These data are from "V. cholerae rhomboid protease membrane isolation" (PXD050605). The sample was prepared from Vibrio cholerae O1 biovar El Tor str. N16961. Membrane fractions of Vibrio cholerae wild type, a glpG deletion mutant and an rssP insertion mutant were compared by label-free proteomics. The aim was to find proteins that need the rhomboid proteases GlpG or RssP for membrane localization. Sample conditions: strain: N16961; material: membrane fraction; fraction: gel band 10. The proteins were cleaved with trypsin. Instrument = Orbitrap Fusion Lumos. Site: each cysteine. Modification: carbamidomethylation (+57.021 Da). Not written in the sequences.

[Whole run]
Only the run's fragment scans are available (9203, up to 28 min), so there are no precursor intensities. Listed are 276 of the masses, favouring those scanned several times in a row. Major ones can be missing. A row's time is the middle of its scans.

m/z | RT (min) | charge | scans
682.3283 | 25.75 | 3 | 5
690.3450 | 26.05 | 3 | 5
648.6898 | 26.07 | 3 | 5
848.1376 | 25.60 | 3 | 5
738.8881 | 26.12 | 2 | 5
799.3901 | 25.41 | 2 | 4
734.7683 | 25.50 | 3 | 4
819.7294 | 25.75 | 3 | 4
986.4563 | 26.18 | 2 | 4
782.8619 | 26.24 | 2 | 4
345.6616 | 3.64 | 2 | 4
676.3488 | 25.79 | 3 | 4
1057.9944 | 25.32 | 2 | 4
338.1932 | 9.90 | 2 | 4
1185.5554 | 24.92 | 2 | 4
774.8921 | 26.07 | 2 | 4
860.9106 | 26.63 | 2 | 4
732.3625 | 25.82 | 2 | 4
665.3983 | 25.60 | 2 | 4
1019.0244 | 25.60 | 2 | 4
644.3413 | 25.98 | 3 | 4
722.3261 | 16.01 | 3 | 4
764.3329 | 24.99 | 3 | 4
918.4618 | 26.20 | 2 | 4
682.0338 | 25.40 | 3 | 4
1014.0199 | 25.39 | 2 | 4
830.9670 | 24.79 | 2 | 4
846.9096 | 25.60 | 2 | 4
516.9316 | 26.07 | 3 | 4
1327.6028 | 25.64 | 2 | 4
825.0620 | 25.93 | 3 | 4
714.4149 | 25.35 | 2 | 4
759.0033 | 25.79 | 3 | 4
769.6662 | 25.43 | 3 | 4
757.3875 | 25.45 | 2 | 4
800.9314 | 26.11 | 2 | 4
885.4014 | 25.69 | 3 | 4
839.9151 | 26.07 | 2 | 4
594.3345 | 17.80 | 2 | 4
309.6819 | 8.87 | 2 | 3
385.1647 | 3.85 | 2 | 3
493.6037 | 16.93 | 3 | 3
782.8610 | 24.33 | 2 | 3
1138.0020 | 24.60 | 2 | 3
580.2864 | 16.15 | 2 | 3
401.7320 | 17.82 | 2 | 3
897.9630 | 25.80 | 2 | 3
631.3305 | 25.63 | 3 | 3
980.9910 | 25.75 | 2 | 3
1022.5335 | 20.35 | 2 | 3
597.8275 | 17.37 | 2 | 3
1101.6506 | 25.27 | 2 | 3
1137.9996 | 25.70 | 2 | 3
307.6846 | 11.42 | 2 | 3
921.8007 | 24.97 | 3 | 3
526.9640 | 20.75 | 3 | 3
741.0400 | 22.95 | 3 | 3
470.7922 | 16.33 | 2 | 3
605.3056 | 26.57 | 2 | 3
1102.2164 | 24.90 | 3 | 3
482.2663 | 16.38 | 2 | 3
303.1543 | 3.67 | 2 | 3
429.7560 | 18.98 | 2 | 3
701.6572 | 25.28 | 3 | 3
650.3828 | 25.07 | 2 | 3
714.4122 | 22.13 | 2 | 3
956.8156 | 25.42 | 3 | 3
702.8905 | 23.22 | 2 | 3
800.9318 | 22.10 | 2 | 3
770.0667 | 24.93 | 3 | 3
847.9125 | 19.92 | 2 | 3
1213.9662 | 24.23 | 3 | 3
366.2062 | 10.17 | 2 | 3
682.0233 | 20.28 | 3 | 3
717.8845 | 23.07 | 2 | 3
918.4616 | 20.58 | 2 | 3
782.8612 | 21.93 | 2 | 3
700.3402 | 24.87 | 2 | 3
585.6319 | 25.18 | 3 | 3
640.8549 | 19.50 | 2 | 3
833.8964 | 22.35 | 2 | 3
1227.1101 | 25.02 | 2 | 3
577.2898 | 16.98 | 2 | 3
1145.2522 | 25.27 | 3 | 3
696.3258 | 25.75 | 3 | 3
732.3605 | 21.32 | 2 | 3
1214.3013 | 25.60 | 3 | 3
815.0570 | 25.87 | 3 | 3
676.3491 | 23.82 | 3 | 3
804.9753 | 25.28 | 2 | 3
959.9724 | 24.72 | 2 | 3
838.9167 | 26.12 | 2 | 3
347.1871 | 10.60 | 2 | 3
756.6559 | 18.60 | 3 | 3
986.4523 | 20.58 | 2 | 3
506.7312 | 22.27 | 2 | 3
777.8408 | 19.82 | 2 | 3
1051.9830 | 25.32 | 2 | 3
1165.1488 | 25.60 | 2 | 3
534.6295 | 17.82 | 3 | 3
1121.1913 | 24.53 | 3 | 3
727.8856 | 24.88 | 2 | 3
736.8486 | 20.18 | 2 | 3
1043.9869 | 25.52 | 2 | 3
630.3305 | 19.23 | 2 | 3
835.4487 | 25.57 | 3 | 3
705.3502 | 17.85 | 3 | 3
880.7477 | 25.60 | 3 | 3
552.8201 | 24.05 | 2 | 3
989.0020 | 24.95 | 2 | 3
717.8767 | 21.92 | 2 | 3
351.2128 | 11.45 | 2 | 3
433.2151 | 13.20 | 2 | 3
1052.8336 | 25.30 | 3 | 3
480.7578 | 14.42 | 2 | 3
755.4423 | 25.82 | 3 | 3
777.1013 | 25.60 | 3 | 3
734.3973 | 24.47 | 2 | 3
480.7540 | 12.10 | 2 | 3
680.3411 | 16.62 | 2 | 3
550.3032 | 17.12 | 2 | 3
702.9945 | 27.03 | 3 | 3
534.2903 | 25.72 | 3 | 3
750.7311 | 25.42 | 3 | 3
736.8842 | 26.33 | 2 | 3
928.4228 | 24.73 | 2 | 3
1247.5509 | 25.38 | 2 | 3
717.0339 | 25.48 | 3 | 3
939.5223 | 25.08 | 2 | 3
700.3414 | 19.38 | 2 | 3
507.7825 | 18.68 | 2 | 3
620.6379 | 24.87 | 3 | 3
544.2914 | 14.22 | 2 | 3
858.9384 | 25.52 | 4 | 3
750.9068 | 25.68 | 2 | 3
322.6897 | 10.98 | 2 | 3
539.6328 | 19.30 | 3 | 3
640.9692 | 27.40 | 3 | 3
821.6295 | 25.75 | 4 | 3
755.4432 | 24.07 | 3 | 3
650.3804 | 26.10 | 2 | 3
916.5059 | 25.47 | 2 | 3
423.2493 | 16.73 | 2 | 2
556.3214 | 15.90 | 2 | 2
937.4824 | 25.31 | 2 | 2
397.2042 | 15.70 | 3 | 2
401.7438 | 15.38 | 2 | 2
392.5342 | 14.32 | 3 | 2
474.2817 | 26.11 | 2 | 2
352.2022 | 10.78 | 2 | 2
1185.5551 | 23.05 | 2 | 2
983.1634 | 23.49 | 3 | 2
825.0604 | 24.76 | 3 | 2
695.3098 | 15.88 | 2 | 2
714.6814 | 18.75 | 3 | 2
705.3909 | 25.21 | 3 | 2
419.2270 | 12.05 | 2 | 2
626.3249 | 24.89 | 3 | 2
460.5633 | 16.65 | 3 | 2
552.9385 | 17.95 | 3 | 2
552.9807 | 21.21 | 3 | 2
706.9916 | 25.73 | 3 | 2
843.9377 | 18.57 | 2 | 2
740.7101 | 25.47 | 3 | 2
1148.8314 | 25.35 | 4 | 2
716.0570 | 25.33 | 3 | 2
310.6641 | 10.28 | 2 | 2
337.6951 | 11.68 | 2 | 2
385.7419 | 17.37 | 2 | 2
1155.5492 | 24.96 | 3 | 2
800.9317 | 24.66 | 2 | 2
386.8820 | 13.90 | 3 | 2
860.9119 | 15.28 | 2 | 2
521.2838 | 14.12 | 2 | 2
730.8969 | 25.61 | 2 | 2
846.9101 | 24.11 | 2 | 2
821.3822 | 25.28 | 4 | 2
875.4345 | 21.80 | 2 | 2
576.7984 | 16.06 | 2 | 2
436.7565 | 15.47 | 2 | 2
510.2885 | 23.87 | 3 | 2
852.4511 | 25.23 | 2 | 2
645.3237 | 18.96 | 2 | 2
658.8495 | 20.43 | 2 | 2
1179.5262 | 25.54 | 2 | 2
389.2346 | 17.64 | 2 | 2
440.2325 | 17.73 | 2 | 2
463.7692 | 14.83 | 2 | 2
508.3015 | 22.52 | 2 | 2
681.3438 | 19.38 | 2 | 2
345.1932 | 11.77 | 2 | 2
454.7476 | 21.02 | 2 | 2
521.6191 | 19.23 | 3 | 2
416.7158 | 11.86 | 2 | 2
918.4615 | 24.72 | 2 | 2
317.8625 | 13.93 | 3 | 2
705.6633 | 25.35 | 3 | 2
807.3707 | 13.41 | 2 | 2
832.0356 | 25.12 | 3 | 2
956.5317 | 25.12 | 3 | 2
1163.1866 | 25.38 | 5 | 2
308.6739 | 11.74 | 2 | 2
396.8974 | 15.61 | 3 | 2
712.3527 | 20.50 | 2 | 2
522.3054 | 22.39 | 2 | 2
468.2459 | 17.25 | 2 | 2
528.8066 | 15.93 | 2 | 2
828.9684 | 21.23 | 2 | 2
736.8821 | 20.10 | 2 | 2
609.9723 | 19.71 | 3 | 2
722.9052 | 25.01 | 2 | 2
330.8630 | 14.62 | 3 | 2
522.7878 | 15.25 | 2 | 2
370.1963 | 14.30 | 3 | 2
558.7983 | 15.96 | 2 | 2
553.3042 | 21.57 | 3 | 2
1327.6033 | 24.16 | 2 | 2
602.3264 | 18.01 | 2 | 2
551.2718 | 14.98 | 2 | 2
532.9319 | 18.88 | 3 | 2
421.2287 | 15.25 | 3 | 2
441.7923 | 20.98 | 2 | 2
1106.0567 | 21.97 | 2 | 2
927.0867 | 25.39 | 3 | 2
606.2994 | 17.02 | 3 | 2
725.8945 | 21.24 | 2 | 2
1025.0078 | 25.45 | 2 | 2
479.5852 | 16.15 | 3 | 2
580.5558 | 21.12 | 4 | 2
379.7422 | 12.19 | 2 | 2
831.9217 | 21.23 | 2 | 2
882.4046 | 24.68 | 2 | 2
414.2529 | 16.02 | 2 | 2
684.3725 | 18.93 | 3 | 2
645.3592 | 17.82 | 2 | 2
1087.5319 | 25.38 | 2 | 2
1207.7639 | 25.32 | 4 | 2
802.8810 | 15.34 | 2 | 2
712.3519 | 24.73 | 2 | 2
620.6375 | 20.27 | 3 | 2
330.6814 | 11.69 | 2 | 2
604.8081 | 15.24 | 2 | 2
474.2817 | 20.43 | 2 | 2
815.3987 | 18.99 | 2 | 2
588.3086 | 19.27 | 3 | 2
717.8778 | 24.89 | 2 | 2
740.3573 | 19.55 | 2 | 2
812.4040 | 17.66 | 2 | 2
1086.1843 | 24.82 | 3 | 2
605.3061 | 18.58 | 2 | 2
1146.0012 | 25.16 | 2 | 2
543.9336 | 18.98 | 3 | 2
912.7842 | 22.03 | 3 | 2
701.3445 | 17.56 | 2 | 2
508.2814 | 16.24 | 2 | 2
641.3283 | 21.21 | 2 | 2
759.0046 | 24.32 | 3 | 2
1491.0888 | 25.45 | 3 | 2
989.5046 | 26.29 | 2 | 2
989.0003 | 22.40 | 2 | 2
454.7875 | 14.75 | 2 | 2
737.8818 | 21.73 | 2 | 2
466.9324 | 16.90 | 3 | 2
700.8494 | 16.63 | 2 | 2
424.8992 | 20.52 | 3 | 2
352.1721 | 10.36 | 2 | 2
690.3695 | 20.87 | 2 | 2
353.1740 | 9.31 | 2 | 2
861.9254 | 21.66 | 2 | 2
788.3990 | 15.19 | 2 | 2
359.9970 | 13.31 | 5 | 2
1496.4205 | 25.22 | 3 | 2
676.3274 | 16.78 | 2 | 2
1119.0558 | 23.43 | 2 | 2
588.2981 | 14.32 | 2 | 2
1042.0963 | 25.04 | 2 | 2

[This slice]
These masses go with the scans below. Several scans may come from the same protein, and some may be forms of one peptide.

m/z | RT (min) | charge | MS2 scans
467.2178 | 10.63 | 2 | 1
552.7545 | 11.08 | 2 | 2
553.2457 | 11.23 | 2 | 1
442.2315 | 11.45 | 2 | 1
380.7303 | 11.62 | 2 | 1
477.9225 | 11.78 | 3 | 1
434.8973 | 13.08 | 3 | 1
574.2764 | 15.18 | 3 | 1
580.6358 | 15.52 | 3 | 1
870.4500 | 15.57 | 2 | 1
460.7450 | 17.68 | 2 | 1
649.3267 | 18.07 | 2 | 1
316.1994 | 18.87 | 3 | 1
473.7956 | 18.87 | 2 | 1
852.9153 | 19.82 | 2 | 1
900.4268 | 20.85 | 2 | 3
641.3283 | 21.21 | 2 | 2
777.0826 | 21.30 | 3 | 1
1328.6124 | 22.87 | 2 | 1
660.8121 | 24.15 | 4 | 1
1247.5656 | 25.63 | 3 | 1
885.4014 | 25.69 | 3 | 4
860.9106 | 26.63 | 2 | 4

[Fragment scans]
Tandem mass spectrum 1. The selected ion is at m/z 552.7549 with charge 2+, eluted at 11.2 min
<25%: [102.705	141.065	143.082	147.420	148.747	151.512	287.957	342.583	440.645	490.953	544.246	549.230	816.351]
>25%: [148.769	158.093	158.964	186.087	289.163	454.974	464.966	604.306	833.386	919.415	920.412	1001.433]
Match: NASNNSLDNR
Certainty: strong, 90%
Source protein: Outer membrane protein U (ompU, P0C6Q6)
Fragment ions: 158.09 = a2; 186.09 = b2; 289.16 = y2; 544.25 = precursor-NH3++; 604.31 = y5; 816.35 = b8; 919.42 = y8

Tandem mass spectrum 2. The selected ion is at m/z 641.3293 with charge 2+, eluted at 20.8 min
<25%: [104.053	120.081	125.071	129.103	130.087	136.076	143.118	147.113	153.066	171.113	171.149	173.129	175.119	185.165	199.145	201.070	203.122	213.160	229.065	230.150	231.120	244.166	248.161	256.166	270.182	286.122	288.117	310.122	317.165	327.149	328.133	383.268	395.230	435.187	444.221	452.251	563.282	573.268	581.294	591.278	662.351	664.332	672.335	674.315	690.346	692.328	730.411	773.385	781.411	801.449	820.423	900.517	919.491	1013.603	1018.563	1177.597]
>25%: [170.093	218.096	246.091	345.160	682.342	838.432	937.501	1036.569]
Match: NMVVGVTEGFTK
Certainty: very strong, 99%
Source protein: Large ribosomal subunit protein uL6 (rplF, Q9KNZ9)
Fragment ions: 104.05 = immonium M; 120.08 = immonium F; 129.10 = y1-H2O; 130.09 = y1-NH3; 147.11 = y1; 171.15 = internal-VV-CO; 199.15 = internal-VV; 218.10 = a2; 229.07 = b2-NH3; 230.15 = y2-H2O; 246.09 = b2; 248.16 = y2; 256.17 = internal-VVG; 288.12 = internal-TEG; 317.17 = a3; 327.15 = b3-H2O; 328.13 = b3-NH3; 345.16 = b3; 395.23 = y3; 435.19 = internal-TEGF; 452.25 = y4; 563.28 = y5-H2O; 581.29 = y5; 664.33 = y6-H2O; 682.34 = y6; 781.41 = y7; 820.42 = y8-H2O; 838.43 = y8; 919.49 = y9-H2O; 937.50 = y9; 1018.56 = y10-H2O; 1036.57 = y10
Apparently also in the isolation window: GIVLVATSNIAPK, 2+, precursor 641.89. Ions: 171.11 = b2; 244.17 = y2; 270.18 = b3; 383.27 = b4; 730.41 = y7; 801.45 = y8; 900.52 = y9; 1013.60 = y10

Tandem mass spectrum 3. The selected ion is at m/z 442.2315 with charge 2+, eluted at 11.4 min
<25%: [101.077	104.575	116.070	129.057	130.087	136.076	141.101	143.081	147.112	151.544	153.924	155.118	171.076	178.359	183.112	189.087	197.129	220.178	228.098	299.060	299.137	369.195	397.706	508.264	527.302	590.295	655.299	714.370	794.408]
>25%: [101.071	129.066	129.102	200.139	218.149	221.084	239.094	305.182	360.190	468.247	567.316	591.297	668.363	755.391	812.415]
Match: AGSTVYSAK
Certainty: very strong, 99%
Source protein: Outer membrane protein U (ompU, P0C6Q6)
Fragment ions: 101.07 = a2; 129.07 = b2; 129.10 = y1-H2O; 130.09 = y1-NH3; 136.08 = immonium Y; 147.11 = y1; 171.08 = internal-ST-H2O; 189.09 = internal-ST; 200.14 = y2-H2O; 218.15 = y2; 299.14 = b4-H2O; 305.18 = y3; 369.20 = y7-H2O++; 397.71 = y8-H2O++; 468.25 = y4; 567.32 = y5; 668.36 = y6; 755.39 = y7; 794.41 = y8-H2O; 812.42 = y8

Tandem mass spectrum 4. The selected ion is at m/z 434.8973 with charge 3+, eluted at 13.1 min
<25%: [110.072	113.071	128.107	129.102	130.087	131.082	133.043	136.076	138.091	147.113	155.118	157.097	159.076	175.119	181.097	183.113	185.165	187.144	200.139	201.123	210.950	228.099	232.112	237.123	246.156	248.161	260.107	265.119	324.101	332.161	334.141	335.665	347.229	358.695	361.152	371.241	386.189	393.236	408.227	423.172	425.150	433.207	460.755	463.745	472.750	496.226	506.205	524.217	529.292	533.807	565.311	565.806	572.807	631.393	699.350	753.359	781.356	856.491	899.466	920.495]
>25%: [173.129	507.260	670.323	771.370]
Match: GTSLEVGGRAEAR
Certainty: strong, 90%
Source protein: Outer membrane protein U (ompU, P0C6Q6)
Fragment ions: 131.08 = a2; 159.08 = b2; 175.12 = y1; 228.10 = b3-H2O; 246.16 = y2; 358.70 = y7++; 408.23 = y8++; 463.75 = y9-H2O++; 472.75 = y9++; 529.29 = y10++; 572.81 = y11++; 699.35 = y7-NH3

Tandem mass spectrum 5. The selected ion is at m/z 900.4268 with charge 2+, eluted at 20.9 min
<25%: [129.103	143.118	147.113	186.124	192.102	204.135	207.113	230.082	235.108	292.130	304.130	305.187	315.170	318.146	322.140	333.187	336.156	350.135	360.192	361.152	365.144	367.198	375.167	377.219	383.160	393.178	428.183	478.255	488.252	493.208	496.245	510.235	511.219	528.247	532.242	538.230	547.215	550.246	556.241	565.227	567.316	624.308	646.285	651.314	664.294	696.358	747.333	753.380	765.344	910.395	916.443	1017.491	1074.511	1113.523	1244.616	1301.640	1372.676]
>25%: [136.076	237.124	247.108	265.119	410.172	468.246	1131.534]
Match: YTYAGIGGTYGEVTYGK
Certainty: very strong, 99%
Source protein: Outer membrane protein U (ompU, P0C6Q6)
Fragment ions: 129.10 = y1-H2O; 136.08 = immonium Y; 147.11 = y1; 186.12 = y2-H2O; 204.14 = y2; 207.11 = internal-YA-CO; 235.11 = internal-YA; 237.12 = a2; 247.11 = b2-H2O; 265.12 = b2; 292.13 = internal-YAG; 304.13 = internal-GTY-H2O; 318.15 = internal-TYA-H2O; 322.14 = internal-GTY; 336.16 = internal-TYA; 350.14 = internal-YGE; 367.20 = y3; 393.18 = internal-TYAG; 410.17 = b3-H2O; 428.18 = b3; 468.25 = y4; 528.25 = a5; 538.23 = b5-H2O; 556.24 = b5; 567.32 = y5; 696.36 = y6; 753.38 = y7; 916.44 = y8; 1017.49 = y9; 1074.51 = y10; 1113.52 = y11-H2O; 1131.53 = y11; 1244.62 = y12; 1301.64 = y13; 1372.68 = y14

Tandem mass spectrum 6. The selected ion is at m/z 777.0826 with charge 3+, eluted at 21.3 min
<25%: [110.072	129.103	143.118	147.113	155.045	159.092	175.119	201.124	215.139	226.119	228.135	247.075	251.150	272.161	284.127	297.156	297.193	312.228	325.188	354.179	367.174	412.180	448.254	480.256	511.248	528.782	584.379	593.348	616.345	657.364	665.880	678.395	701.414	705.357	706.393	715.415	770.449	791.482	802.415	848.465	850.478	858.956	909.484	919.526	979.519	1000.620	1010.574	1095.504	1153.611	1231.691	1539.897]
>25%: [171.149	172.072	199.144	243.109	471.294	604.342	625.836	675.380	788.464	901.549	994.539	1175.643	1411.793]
Match: GNAVGLTLGFSHPVEHELPAGVK
Certainty: very strong, 99%
Source protein: Large ribosomal subunit protein uL6 (rplF, Q9KNZ9)
Fragment ions: 110.07 = immonium H; 129.10 = y1-H2O; 147.11 = y1; 155.05 = b2-NH3; 172.07 = b2; 226.12 = internal-PAG; 228.14 = internal-AVG; 243.11 = b3; 272.16 = internal-GLT; 325.19 = internal-PAGV; 471.29 = y5; 584.38 = y6; 705.36 = internal-PVEHEL; 802.42 = y15++; 850.48 = y8; 858.96 = y16++; 909.48 = y17++; 979.52 = y9; 994.54 = y19++; 1175.64 = y11
Apparently also in the isolation window: VVITQHLKPGEQVIIAGVSSVR, 3+, precursor 777.46. Ions: 175.12 = y1; 199.14 = b2; 312.23 = b3; 448.25 = y4; 604.34 = y6; 675.38 = y7; 678.40 = b6; 788.46 = y8; 791.48 = b7; 901.55 = y9; 1000.62 = y10; 1411.79 = y14; 1539.90 = y15

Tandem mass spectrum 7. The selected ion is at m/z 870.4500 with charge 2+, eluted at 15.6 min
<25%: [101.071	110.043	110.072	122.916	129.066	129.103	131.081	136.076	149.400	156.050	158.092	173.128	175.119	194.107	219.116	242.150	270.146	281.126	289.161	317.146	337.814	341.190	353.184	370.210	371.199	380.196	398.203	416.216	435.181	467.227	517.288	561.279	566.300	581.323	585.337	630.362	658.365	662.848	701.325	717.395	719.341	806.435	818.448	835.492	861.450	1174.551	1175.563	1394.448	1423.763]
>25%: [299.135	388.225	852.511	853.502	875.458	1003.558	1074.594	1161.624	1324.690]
Compared with scan 3, this peptide measures about 856.44 Da heavier. Recurring here: that scan's b2. Moved by the same mass: that scan's y1 to 1003.56 (y10 here), y2 to 1074.59 (y11 here), y3 to 1161.62 (y12 here), y4 to 1324.69 (y13 here), y5 to 1423.76 (y14 here).
Match: AGSTVYSAKGTSLEVGGR
Certainty: very strong, 99%
Source protein: Outer membrane protein U (ompU, P0C6Q6)
Fragment ions: 101.07 = a2; 129.07 = b2; 136.08 = immonium Y; 158.09 = y1-NH3; 175.12 = y1; 289.16 = y3; 299.14 = b4-H2O; 317.15 = b4; 371.20 = y4-NH3; 388.23 = y4; 398.20 = b5-H2O; 416.22 = b5; 581.32 = y12++; 630.36 = y6; 662.85 = y13++; 717.40 = y7; 719.34 = b8-H2O; 806.44 = y16++; 818.45 = y8; 861.45 = precursor-H2O++; 875.46 = y9; 1003.56 = y10; 1074.59 = y11; 1161.62 = y12; 1324.69 = y13; 1423.76 = y14

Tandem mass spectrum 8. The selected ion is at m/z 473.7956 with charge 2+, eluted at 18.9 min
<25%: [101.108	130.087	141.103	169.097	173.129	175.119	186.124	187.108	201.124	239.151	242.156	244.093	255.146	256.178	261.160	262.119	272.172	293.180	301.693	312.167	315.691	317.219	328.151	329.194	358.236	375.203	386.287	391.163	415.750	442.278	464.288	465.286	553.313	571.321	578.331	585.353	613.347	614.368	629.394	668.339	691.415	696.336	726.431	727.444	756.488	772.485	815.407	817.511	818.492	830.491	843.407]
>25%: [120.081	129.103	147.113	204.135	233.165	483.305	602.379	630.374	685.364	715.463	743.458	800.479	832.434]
Match: VRLNFLGK
Certainty: very strong, 99%
Source protein: Outer membrane protein U (ompU, P0C6Q6)
Fragment ions: 101.11 = immonium K; 120.08 = immonium F; 129.10 = y1-H2O; 130.09 = y1-NH3; 147.11 = y1; 186.12 = y2-H2O; 187.11 = y2-NH3; 204.14 = y2; 239.15 = b2-NH3; 242.16 = b4++; 256.18 = b2; 262.12 = internal-NF; 315.69 = b5++; 317.22 = y3; 415.75 = y7-NH3++; 464.29 = y4; 465.29 = precursor-NH3++; 483.31 = b4; 578.33 = y5; 602.38 = a5; 613.35 = b5-NH3; 630.37 = b5; 691.42 = y6; 715.46 = a6; 726.43 = b6-NH3; 743.46 = b6; 772.49 = a7; 800.48 = b7; 830.49 = y7-NH3
Apparently also in the isolation window: LFNELGPR, 2+, precursor 473.26. Ions: 175.12 = y1; 261.16 = b2; 272.17 = y2; 329.19 = y3; 375.20 = b3; 442.28 = y4; 571.32 = y5; 685.36 = y6; 832.43 = y7

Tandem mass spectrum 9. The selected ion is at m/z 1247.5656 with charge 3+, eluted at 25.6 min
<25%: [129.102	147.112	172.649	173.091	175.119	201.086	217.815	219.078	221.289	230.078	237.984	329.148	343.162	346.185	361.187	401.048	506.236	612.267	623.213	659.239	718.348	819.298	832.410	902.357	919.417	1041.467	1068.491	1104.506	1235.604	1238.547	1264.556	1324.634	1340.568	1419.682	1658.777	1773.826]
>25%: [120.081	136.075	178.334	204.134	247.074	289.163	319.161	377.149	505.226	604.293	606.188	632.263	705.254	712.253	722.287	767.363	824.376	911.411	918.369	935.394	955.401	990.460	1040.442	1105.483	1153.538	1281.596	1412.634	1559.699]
Match: AEINDSLYGVGFYEGEFTTNDQGKNASNNSLDNR isolated at M+1
Certainty: weak, 45%
Close rivals: AEINDSLYGVGFYEGEFTTNDQGKN(deam)ASNNSLDNR, very weak, 10%; other, weak, 45%
A deamidated peptide is hard to tell from a heavier isotope of the unmodified one.
Source protein: Outer membrane protein U (ompU, P0C6Q6), if the peptide is right
Fragment ions (first sequence): 120.08 = immonium F; 136.08 = immonium Y; 173.09 = a2; 175.12 = y1; 201.09 = b2; 289.16 = y2; 343.16 = internal-IND; 361.19 = internal-GVGF; 604.29 = y5; 612.27 = b6-H2O; 718.35 = y6; 919.42 = y8; 990.46 = y9; 1104.51 = y10; 1412.63 = b13-NH3; 1559.70 = b29-H2O++

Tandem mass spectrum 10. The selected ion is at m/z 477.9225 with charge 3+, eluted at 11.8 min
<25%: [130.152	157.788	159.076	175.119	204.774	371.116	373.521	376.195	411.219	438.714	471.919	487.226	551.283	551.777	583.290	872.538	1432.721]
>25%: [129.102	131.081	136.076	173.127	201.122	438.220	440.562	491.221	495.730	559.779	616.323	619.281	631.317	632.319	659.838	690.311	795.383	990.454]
Match: LSLKDGKAQDNSR
Certainty: very strong, 99%
Source protein: Outer membrane protein U (ompU, P0C6Q6)
Fragment ions: 173.13 = a2; 175.12 = y1; 201.12 = b2; 373.52 = y10+++; 376.20 = y3; 411.22 = y11+++; 438.22 = y8++; 471.92 = precursor-H2O+++; 487.23 = y9-NH3++; 491.22 = y4; 495.73 = y9++; 559.78 = y10++; 616.32 = y11++; 619.28 = y5; 659.84 = y12++; 690.31 = y6; 990.45 = y9

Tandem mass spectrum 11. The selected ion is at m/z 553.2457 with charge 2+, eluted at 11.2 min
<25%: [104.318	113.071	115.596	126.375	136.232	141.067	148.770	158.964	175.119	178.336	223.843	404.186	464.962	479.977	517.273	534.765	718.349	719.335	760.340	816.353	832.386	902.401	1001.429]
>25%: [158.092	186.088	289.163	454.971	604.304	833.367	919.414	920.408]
Relative to scan 1, this peptide measures about 0.98 Da heavier. Shared peaks include scan 1's b2, y2 and y5. Shifted by that mass: that scan's y8 to 920.41.
Match: NASNN(deam)SLDNR
Certainty: weak, 60%
Close rivals: NASN(deam)NSLDNR, weak, 40%
The fragments leave the site open.
Source protein: Outer membrane protein U (ompU, P0C6Q6)
Fragment ions (first sequence): 158.09 = a2; 175.12 = y1; 186.09 = b2; 289.16 = y2; 404.19 = y3; 517.27 = y4; 604.30 = y5; 719.34 = y6; 816.35 = y7-NH3; 833.37 = y7; 902.40 = y8-H2O; 920.41 = y8

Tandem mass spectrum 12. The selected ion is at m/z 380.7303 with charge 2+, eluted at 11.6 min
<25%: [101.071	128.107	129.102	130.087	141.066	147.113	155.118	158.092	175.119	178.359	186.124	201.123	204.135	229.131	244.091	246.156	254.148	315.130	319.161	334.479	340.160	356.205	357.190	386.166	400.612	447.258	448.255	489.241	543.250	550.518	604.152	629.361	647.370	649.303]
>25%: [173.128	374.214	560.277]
Match: LSLKDGK
Certainty: very strong, 99%
Source protein: Outer membrane protein U (ompU, P0C6Q6)
Fragment ions: 129.10 = y1-H2O; 130.09 = y1-NH3; 147.11 = y1; 173.13 = a2; 186.12 = y2-H2O; 201.12 = b2; 204.14 = y2; 319.16 = y3; 447.26 = y4; 629.36 = y6-H2O; 647.37 = y6

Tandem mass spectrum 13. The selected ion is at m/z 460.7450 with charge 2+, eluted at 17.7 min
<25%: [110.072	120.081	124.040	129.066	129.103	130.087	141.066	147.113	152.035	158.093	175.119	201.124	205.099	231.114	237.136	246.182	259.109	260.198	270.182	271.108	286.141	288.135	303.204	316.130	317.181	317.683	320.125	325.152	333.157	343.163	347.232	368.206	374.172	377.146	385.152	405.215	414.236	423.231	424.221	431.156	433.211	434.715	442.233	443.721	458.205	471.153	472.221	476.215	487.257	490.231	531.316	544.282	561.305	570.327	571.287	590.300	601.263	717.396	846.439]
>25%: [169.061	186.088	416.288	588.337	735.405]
Match: GQFGDLGVK
Certainty: very strong, 99%
Source protein: Outer membrane protein U (ompU, P0C6Q6)
Fragment ions: 120.08 = immonium F; 129.10 = y1-H2O; 130.09 = y1-NH3; 147.11 = y1; 158.09 = a2; 169.06 = b2-NH3; 186.09 = b2; 205.10 = internal-FG; 246.18 = y2; 270.18 = internal-LGV; 286.14 = internal-GDL; 303.20 = y3; 316.13 = b3-NH3; 320.13 = internal-FGD; 333.16 = b3; 343.16 = internal-GDLG; 368.21 = y7++; 416.29 = y4; 423.23 = y8-H2O++; 433.21 = internal-FGDL; 531.32 = y5; 570.33 = y6-H2O; 588.34 = y6; 601.26 = b6-NH3; 717.40 = y7-H2O; 735.41 = y7; 846.44 = y8-NH3

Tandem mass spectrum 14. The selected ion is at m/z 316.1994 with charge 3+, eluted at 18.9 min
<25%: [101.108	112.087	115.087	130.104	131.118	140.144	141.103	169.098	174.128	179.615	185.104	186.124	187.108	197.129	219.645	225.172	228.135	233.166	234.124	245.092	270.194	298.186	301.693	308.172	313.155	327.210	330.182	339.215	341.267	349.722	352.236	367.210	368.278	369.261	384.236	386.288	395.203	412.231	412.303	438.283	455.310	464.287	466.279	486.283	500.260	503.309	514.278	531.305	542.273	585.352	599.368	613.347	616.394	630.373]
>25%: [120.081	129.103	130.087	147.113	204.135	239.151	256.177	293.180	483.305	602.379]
The same neutral mass as scan 8, in a different charge state and at about the same time. Shared peaks include scan 8's b2, b4, b5, y1, y2 and y4.
Match: VRLNFLGK
Certainty: very strong, 99%
Source protein: Outer membrane protein U (ompU, P0C6Q6)
Fragment ions: 101.11 = immonium K; 112.09 = immonium R-NH3; 120.08 = immonium F; 129.10 = y1-H2O; 130.09 = y1-NH3; 130.10 = y1-H2O M+1; 147.11 = y1; 186.12 = y2-H2O; 187.11 = y2-NH3; 204.14 = y2; 228.14 = internal-LN; 239.15 = b2-NH3; 256.18 = b2; 270.19 = internal-RL; 341.27 = a3; 352.24 = b3-NH3; 369.26 = b3; 384.24 = internal-RLN; 455.31 = a4; 464.29 = y4; 466.28 = b4-NH3; 483.31 = b4; 531.31 = internal-RLNF; 602.38 = a5; 613.35 = b5-NH3; 630.37 = b5

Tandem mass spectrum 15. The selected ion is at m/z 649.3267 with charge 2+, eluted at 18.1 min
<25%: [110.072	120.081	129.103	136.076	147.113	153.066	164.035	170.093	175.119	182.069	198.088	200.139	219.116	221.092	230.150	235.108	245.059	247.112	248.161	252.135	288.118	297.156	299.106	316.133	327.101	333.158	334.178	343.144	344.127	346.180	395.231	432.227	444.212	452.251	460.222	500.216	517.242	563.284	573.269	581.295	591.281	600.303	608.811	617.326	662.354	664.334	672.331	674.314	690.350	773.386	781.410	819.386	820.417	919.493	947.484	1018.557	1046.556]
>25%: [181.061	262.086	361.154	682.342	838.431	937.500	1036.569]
Against scan 2, the neutral mass is about 15.99 Da heavier. Recurring here: that scan's y3, y4, y5, y6, y7, y8, y9 and y10. Moved by the same mass: scan 2's b2 to 262.09, b3 to 361.15.
Match: NM(ox)VVGVTEGFTK
Certainty: very strong, 99%
Source protein: Large ribosomal subunit protein uL6 (rplF, Q9KNZ9)
Fragment ions: 120.08 = immonium F; 129.10 = y1-H2O; 147.11 = y1; 198.09 = b2-CH4SO; 219.12 = internal-M(ox)V-CO; 230.15 = y2-H2O; 245.06 = b2-NH3; 247.11 = internal-M(ox)V; 248.16 = y2; 262.09 = b2; 288.12 = internal-TEG; 297.16 = b3-CH4SO; 333.16 = a3; 343.14 = b3-H2O; 344.13 = b3-NH3; 346.18 = internal-M(ox)VV; 361.15 = b3; 395.23 = y3; 432.23 = a4; 452.25 = y4; 460.22 = b4; 500.22 = b5-NH3; 517.24 = b5; 563.28 = y5-H2O; 581.30 = y5; 617.33 = precursor-CH4SO++; 664.33 = y6-H2O; 682.34 = y6; 781.41 = y7; 820.42 = y8-H2O; 838.43 = y8; 919.49 = y9-H2O; 937.50 = y9; 1018.56 = y10-H2O; 1036.57 = y10

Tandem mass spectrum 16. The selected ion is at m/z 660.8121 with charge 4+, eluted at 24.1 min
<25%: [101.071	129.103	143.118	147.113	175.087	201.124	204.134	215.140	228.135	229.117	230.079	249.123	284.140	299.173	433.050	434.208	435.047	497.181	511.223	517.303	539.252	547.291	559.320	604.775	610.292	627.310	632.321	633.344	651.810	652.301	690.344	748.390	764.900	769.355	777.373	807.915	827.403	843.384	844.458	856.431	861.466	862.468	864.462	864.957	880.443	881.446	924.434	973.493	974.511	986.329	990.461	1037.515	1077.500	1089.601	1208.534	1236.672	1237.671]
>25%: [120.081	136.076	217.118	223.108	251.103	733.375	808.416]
Match: NDGALGVITDFTDIMSYHGNTAAEK
Certainty: strong, 90%
Source protein: Outer membrane protein U (ompU, P0C6Q6)
Fragment ions: 120.08 = immonium F; 129.10 = y1-H2O; 136.08 = immonium Y; 147.11 = y1; 230.08 = b2; 299.17 = internal-GALG; 511.22 = b6-NH3; 539.25 = y10++; 604.78 = y11++; 610.29 = b7-NH3; 627.31 = b7; 652.30 = y12-H2O++; 690.34 = y7; 769.36 = y14++; 827.40 = y8; 990.46 = y9; 1077.50 = y10; 1208.53 = y11

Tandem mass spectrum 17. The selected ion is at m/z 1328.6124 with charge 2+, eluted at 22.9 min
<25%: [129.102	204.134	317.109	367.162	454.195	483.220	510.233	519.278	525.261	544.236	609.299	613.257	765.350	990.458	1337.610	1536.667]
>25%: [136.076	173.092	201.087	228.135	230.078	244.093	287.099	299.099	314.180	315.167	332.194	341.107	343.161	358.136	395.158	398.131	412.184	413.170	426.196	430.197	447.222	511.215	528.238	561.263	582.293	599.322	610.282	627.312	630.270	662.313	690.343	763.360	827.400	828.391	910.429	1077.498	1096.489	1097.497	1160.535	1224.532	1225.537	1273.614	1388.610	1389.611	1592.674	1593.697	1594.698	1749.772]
Compared with scan 16, this peptide measures about 15.99 Da heavier. Recurring here: that scan's b2, b7, y7, y8, y9 and y10. Moved by the same mass: scan 16's y11 to 1224.53.
Match: NDGALGVITDFTDIM(ox)SYHGNTAAEK
Certainty: very strong, 99%
Source protein: Outer membrane protein U (ompU, P0C6Q6)
Fragment ions: 129.10 = y1-H2O; 136.08 = immonium Y; 230.08 = b2; 244.09 = internal-DGA; 287.10 = b3; 341.11 = b4-NH3; 358.14 = b4; 454.20 = b5-NH3; 510.23 = b6-H2O; 511.22 = b6-NH3; 519.28 = y5; 528.24 = b6; 609.30 = b7-H2O; 610.28 = b7-NH3; 627.31 = b7; 690.34 = y7; 827.40 = y8; 990.46 = y9; 1077.50 = y10; 1160.54 = y11-CH4SO; 1224.53 = y11; 1273.61 = y12-CH4SO; 1337.61 = y12; 1536.67 = y14-NH3
Apparently also in the isolation window: AEINDSLYGVGFYEGEFTTNDQGK, 2+, precursor 1327.60. Ions: 201.09 = b2; 204.13 = y2; 332.19 = y3; 447.22 = y4; 561.26 = y5; 630.27 = b6; 662.31 = y6; 763.36 = y7; 910.43 = y8; 1096.49 = y10; 1225.54 = y11

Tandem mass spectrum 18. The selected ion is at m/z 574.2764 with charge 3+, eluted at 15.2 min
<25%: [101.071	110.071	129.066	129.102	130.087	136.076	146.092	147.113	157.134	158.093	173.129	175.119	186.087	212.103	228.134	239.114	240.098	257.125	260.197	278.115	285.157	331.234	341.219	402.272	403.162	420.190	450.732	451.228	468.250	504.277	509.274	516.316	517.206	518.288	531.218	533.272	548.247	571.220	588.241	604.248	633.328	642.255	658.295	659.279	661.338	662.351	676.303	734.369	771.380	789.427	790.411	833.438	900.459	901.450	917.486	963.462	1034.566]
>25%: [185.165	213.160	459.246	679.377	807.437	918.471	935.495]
Match: NAVDAM(ox)GNVVTETNAAK
Certainty: strong, 90%
Source protein: Outer membrane protein U (ompU, P0C6Q6)
Fragment ions: 129.10 = y1-H2O; 130.09 = y1-NH3; 147.11 = y1; 158.09 = a2; 186.09 = b2; 285.16 = b3; 504.28 = y5; 734.37 = y7; 833.44 = y8
Apparently also in the isolation window: LVQQYNAAIK, 2+, precursor 574.33. Ions: 213.16 = b2; 260.20 = y2; 331.23 = y3; 341.22 = b3; 402.27 = y4; 516.32 = y5; 679.38 = y6; 807.44 = y7; 935.50 = y8; 1034.57 = y9

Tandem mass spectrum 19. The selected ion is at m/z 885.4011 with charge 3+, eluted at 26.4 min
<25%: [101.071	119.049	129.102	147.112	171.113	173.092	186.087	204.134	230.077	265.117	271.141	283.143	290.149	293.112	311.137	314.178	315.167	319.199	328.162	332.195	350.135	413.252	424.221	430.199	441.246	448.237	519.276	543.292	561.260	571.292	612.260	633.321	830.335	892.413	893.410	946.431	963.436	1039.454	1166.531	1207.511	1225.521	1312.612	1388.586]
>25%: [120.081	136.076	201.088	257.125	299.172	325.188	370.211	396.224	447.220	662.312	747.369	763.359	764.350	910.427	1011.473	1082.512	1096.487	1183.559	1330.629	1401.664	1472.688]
Match: AEINDSLYGVGFYEGEFTTNDQGK
Certainty: very strong, 99%
Source protein: Outer membrane protein U (ompU, P0C6Q6)
Fragment ions: 101.07 = immonium Q; 120.08 = immonium F; 129.10 = y1-H2O; 136.08 = immonium Y; 147.11 = y1; 173.09 = a2; 201.09 = b2; 204.13 = y2; 315.17 = y3-NH3; 332.20 = y3; 350.14 = internal-YEG; 430.20 = y4-NH3; 447.22 = y4; 561.26 = y5; 612.26 = b6-H2O; 662.31 = y6; 763.36 = y7; 892.41 = y8-H2O; 893.41 = y8-NH3; 910.43 = y8; 946.43 = b9-NH3; 963.44 = b9; 1039.45 = y9; 1096.49 = y10; 1207.51 = y11-H2O; 1225.52 = y11; 1388.59 = y12
Apparently also in the isolation window: LGQAAFTATYNNAETAK, 2+, precursor 885.94. Ions: 171.11 = b2; 299.17 = b3; 319.20 = y3; 370.21 = b4; 441.25 = b5; 448.24 = y4; 519.28 = y5; 633.32 = y6; 1011.47 = y9; 1082.51 = y10; 1183.56 = y11; 1330.63 = y12; 1401.66 = y13

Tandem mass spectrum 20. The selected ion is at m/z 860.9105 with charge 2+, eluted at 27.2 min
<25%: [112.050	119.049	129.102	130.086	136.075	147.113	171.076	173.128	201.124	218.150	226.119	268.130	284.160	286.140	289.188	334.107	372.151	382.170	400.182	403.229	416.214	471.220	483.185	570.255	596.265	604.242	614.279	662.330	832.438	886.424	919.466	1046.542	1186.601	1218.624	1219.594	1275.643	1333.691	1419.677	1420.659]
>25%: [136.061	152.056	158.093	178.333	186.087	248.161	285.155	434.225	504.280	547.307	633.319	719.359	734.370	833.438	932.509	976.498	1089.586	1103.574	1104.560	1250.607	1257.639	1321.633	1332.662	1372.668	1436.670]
Same neutral mass as scan 18, at another charge, but 12 min later. The peaks in common include scan 18's b2, b3, y1, y5, y7 and y8.
Match: NAVDAM(ox)GNVVTETNAAK
Certainty: very strong, 99%
Source protein: Outer membrane protein U (ompU, P0C6Q6)
Fragment ions: 129.10 = y1-H2O; 130.09 = y1-NH3; 147.11 = y1; 158.09 = a2; 186.09 = b2; 201.12 = y2-NH3; 218.15 = y2; 268.13 = b3-NH3; 285.16 = b3; 286.14 = internal-AVD; 289.19 = y3; 334.11 = internal-DAM(ox); 382.17 = b4-H2O; 400.18 = b4; 403.23 = y4; 471.22 = b5; 504.28 = y5; 633.32 = y6; 734.37 = y7; 833.44 = y8; 932.51 = y9; 1046.54 = y10; 1103.57 = y11; 1186.60 = y12-CH4SO; 1250.61 = y12; 1257.64 = y13-CH4SO; 1321.63 = y13; 1372.67 = y14-CH4SO; 1436.67 = y14
Apparently also in the isolation window: ISTSGGELGSLGDIGETK, 2+, precursor 860.93. Ions: 248.16 = y2; 434.23 = y4; 547.31 = y5; 719.36 = y7; 832.44 = y8; 976.50 = y10; 1089.59 = y11; 1218.62 = y12; 1275.64 = y13; 1332.66 = y14

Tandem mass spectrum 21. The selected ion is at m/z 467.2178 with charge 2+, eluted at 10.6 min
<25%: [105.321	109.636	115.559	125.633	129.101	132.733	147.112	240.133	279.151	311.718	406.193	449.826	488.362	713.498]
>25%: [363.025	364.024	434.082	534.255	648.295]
Match: DGINQSGDK
Certainty: very strong, 99%
Source protein: Outer membrane protein U (ompU, P0C6Q6)
Fragment ions: 129.10 = y1-H2O; 147.11 = y1; 406.19 = y4; 534.26 = y5; 648.30 = y6

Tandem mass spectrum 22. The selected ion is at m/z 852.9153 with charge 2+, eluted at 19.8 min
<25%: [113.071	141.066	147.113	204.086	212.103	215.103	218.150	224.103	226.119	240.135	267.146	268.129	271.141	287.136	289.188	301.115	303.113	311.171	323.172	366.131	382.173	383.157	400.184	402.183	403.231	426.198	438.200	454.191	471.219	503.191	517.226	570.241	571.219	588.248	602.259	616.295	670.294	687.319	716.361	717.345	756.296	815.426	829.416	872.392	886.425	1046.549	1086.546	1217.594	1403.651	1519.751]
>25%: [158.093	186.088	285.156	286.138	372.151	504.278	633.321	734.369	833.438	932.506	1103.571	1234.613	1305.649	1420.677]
Against scan 20, this peptide measures about 15.99 Da lighter. The peaks in common include that scan's y4, y5, y6, y7, y8, y9, y10 and y11. Moved by the same mass: scan 20's y12 to 1234.61, y13 to 1305.65, y14 to 1420.68.
Match: NAVDAMGNVVTETNAAK
Certainty: very strong, 99%
Source protein: Outer membrane protein U (ompU, P0C6Q6)
Fragment ions: 147.11 = y1; 158.09 = a2; 186.09 = b2; 215.10 = internal-VD; 218.15 = y2; 267.15 = b3-H2O; 268.13 = b3-NH3; 271.14 = internal-GNV; 285.16 = b3; 286.14 = internal-AVD; 287.14 = internal-TNA; 289.19 = y3; 303.11 = internal-MGN; 382.17 = b4-H2O; 383.16 = b4-NH3; 400.18 = b4; 402.18 = internal-MGNV; 403.23 = y4; 454.19 = b5-NH3; 471.22 = b5; 504.28 = y5; 602.26 = b6; 616.30 = y6-NH3; 633.32 = y6; 716.36 = y7-H2O; 717.35 = y7-NH3; 734.37 = y7; 756.30 = b8-NH3; 815.43 = y8-H2O; 833.44 = y8; 872.39 = b9; 932.51 = y9; 1046.55 = y10; 1086.55 = y11-NH3; 1103.57 = y11; 1217.59 = y12-NH3; 1234.61 = y12; 1305.65 = y13; 1403.65 = y14-NH3; 1420.68 = y14; 1519.75 = y15

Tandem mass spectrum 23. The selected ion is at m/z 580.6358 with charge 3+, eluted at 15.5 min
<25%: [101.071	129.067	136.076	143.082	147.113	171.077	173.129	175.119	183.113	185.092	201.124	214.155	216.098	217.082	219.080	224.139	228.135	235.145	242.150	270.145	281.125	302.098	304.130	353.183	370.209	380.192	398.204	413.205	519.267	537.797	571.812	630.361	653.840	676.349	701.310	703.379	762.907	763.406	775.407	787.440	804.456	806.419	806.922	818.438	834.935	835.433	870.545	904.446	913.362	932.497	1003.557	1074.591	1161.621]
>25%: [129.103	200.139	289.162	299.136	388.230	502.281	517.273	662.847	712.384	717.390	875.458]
Same neutral mass as scan 7, at another charge and at about the same time. The peaks in common include that scan's y7, y8, y9, y10, y11, y12, y13++ and y16++.
Match: AGSTVYSAKGTSLEVGGR
Certainty: very strong, 99%
Source protein: Outer membrane protein U (ompU, P0C6Q6)
Fragment ions: 101.07 = a2; 129.07 = b2; 136.08 = immonium Y; 173.13 = internal-TV-CO; 175.12 = y1; 183.11 = internal-TV-H2O; 200.14 = internal-AK; 201.12 = internal-TV; 216.10 = b3; 289.16 = y3; 299.14 = b4-H2O; 388.23 = y4; 398.20 = b5-H2O; 502.28 = y10++; 517.27 = y5; 537.80 = y11++; 630.36 = y6; 653.84 = y13-H2O++; 662.85 = y13++; 703.38 = y14-H2O++; 712.38 = y14++; 717.39 = y7; 762.91 = y15++; 763.41 = y15++ M+1; 806.42 = y16++; 806.92 = y16++ M+1; 818.44 = y8; 834.94 = y17++; 835.43 = y17++ M+1; 875.46 = y9; 904.45 = b10-H2O; 1003.56 = y10; 1074.59 = y11; 1161.62 = y12

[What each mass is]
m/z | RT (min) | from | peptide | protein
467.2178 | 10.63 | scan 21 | DGINQSGDK | ompU
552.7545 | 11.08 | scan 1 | NASNNSLDNR | ompU
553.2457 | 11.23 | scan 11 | NASNN(deam)SLDNR (site uncertain) | ompU
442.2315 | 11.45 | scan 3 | AGSTVYSAK | ompU
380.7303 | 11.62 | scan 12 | LSLKDGK | ompU
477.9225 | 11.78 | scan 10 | LSLKDGKAQDNSR | ompU
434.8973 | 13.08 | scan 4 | GTSLEVGGRAEAR | ompU
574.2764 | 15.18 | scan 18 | NAVDAM(ox)GNVVTETNAAK | ompU
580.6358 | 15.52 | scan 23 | AGSTVYSAKGTSLEVGGR | ompU
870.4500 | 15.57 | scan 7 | AGSTVYSAKGTSLEVGGR | ompU
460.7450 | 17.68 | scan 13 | GQFGDLGVK | ompU
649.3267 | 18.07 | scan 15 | NM(ox)VVGVTEGFTK | rplF
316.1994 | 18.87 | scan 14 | VRLNFLGK | ompU
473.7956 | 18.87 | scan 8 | VRLNFLGK | ompU
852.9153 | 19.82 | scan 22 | NAVDAMGNVVTETNAAK | ompU
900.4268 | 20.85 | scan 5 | YTYAGIGGTYGEVTYGK | ompU
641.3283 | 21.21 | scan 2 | NMVVGVTEGFTK | rplF
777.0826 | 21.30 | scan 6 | GNAVGLTLGFSHPVEHELPAGVK | rplF
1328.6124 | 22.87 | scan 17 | NDGALGVITDFTDIM(ox)SYHGNTAAEK | ompU
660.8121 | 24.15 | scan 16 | NDGALGVITDFTDIMSYHGNTAAEK | ompU
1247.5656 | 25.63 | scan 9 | AEINDSLYGVGFYEGEFTTNDQGKNASNNSLDNR isolated at M+1 (only a guess) | ompU, if the peptide is right
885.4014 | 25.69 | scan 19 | AEINDSLYGVGFYEGEFTTNDQGK | ompU
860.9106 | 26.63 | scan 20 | NAVDAM(ox)GNVVTETNAAK | ompU

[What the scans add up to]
- Scans 1, 3, 4, 5, 7, 8, 10, 11, 12, 13, 14, 16, 17, 18, 19, 20, 21, 22 and 23: 13 peptides of Outer membrane protein U (ompU, P0C6Q6). These scans cover residues 22-149, 164-172 and 181-197 of its 341 residues. Scan 9 may belong here too.
- Scans 2, 6 and 15: 2 peptides of Large ribosomal subunit protein uL6 (rplF, Q9KNZ9). These scans cover residues 74-85 and 100-122 of its 177 residues.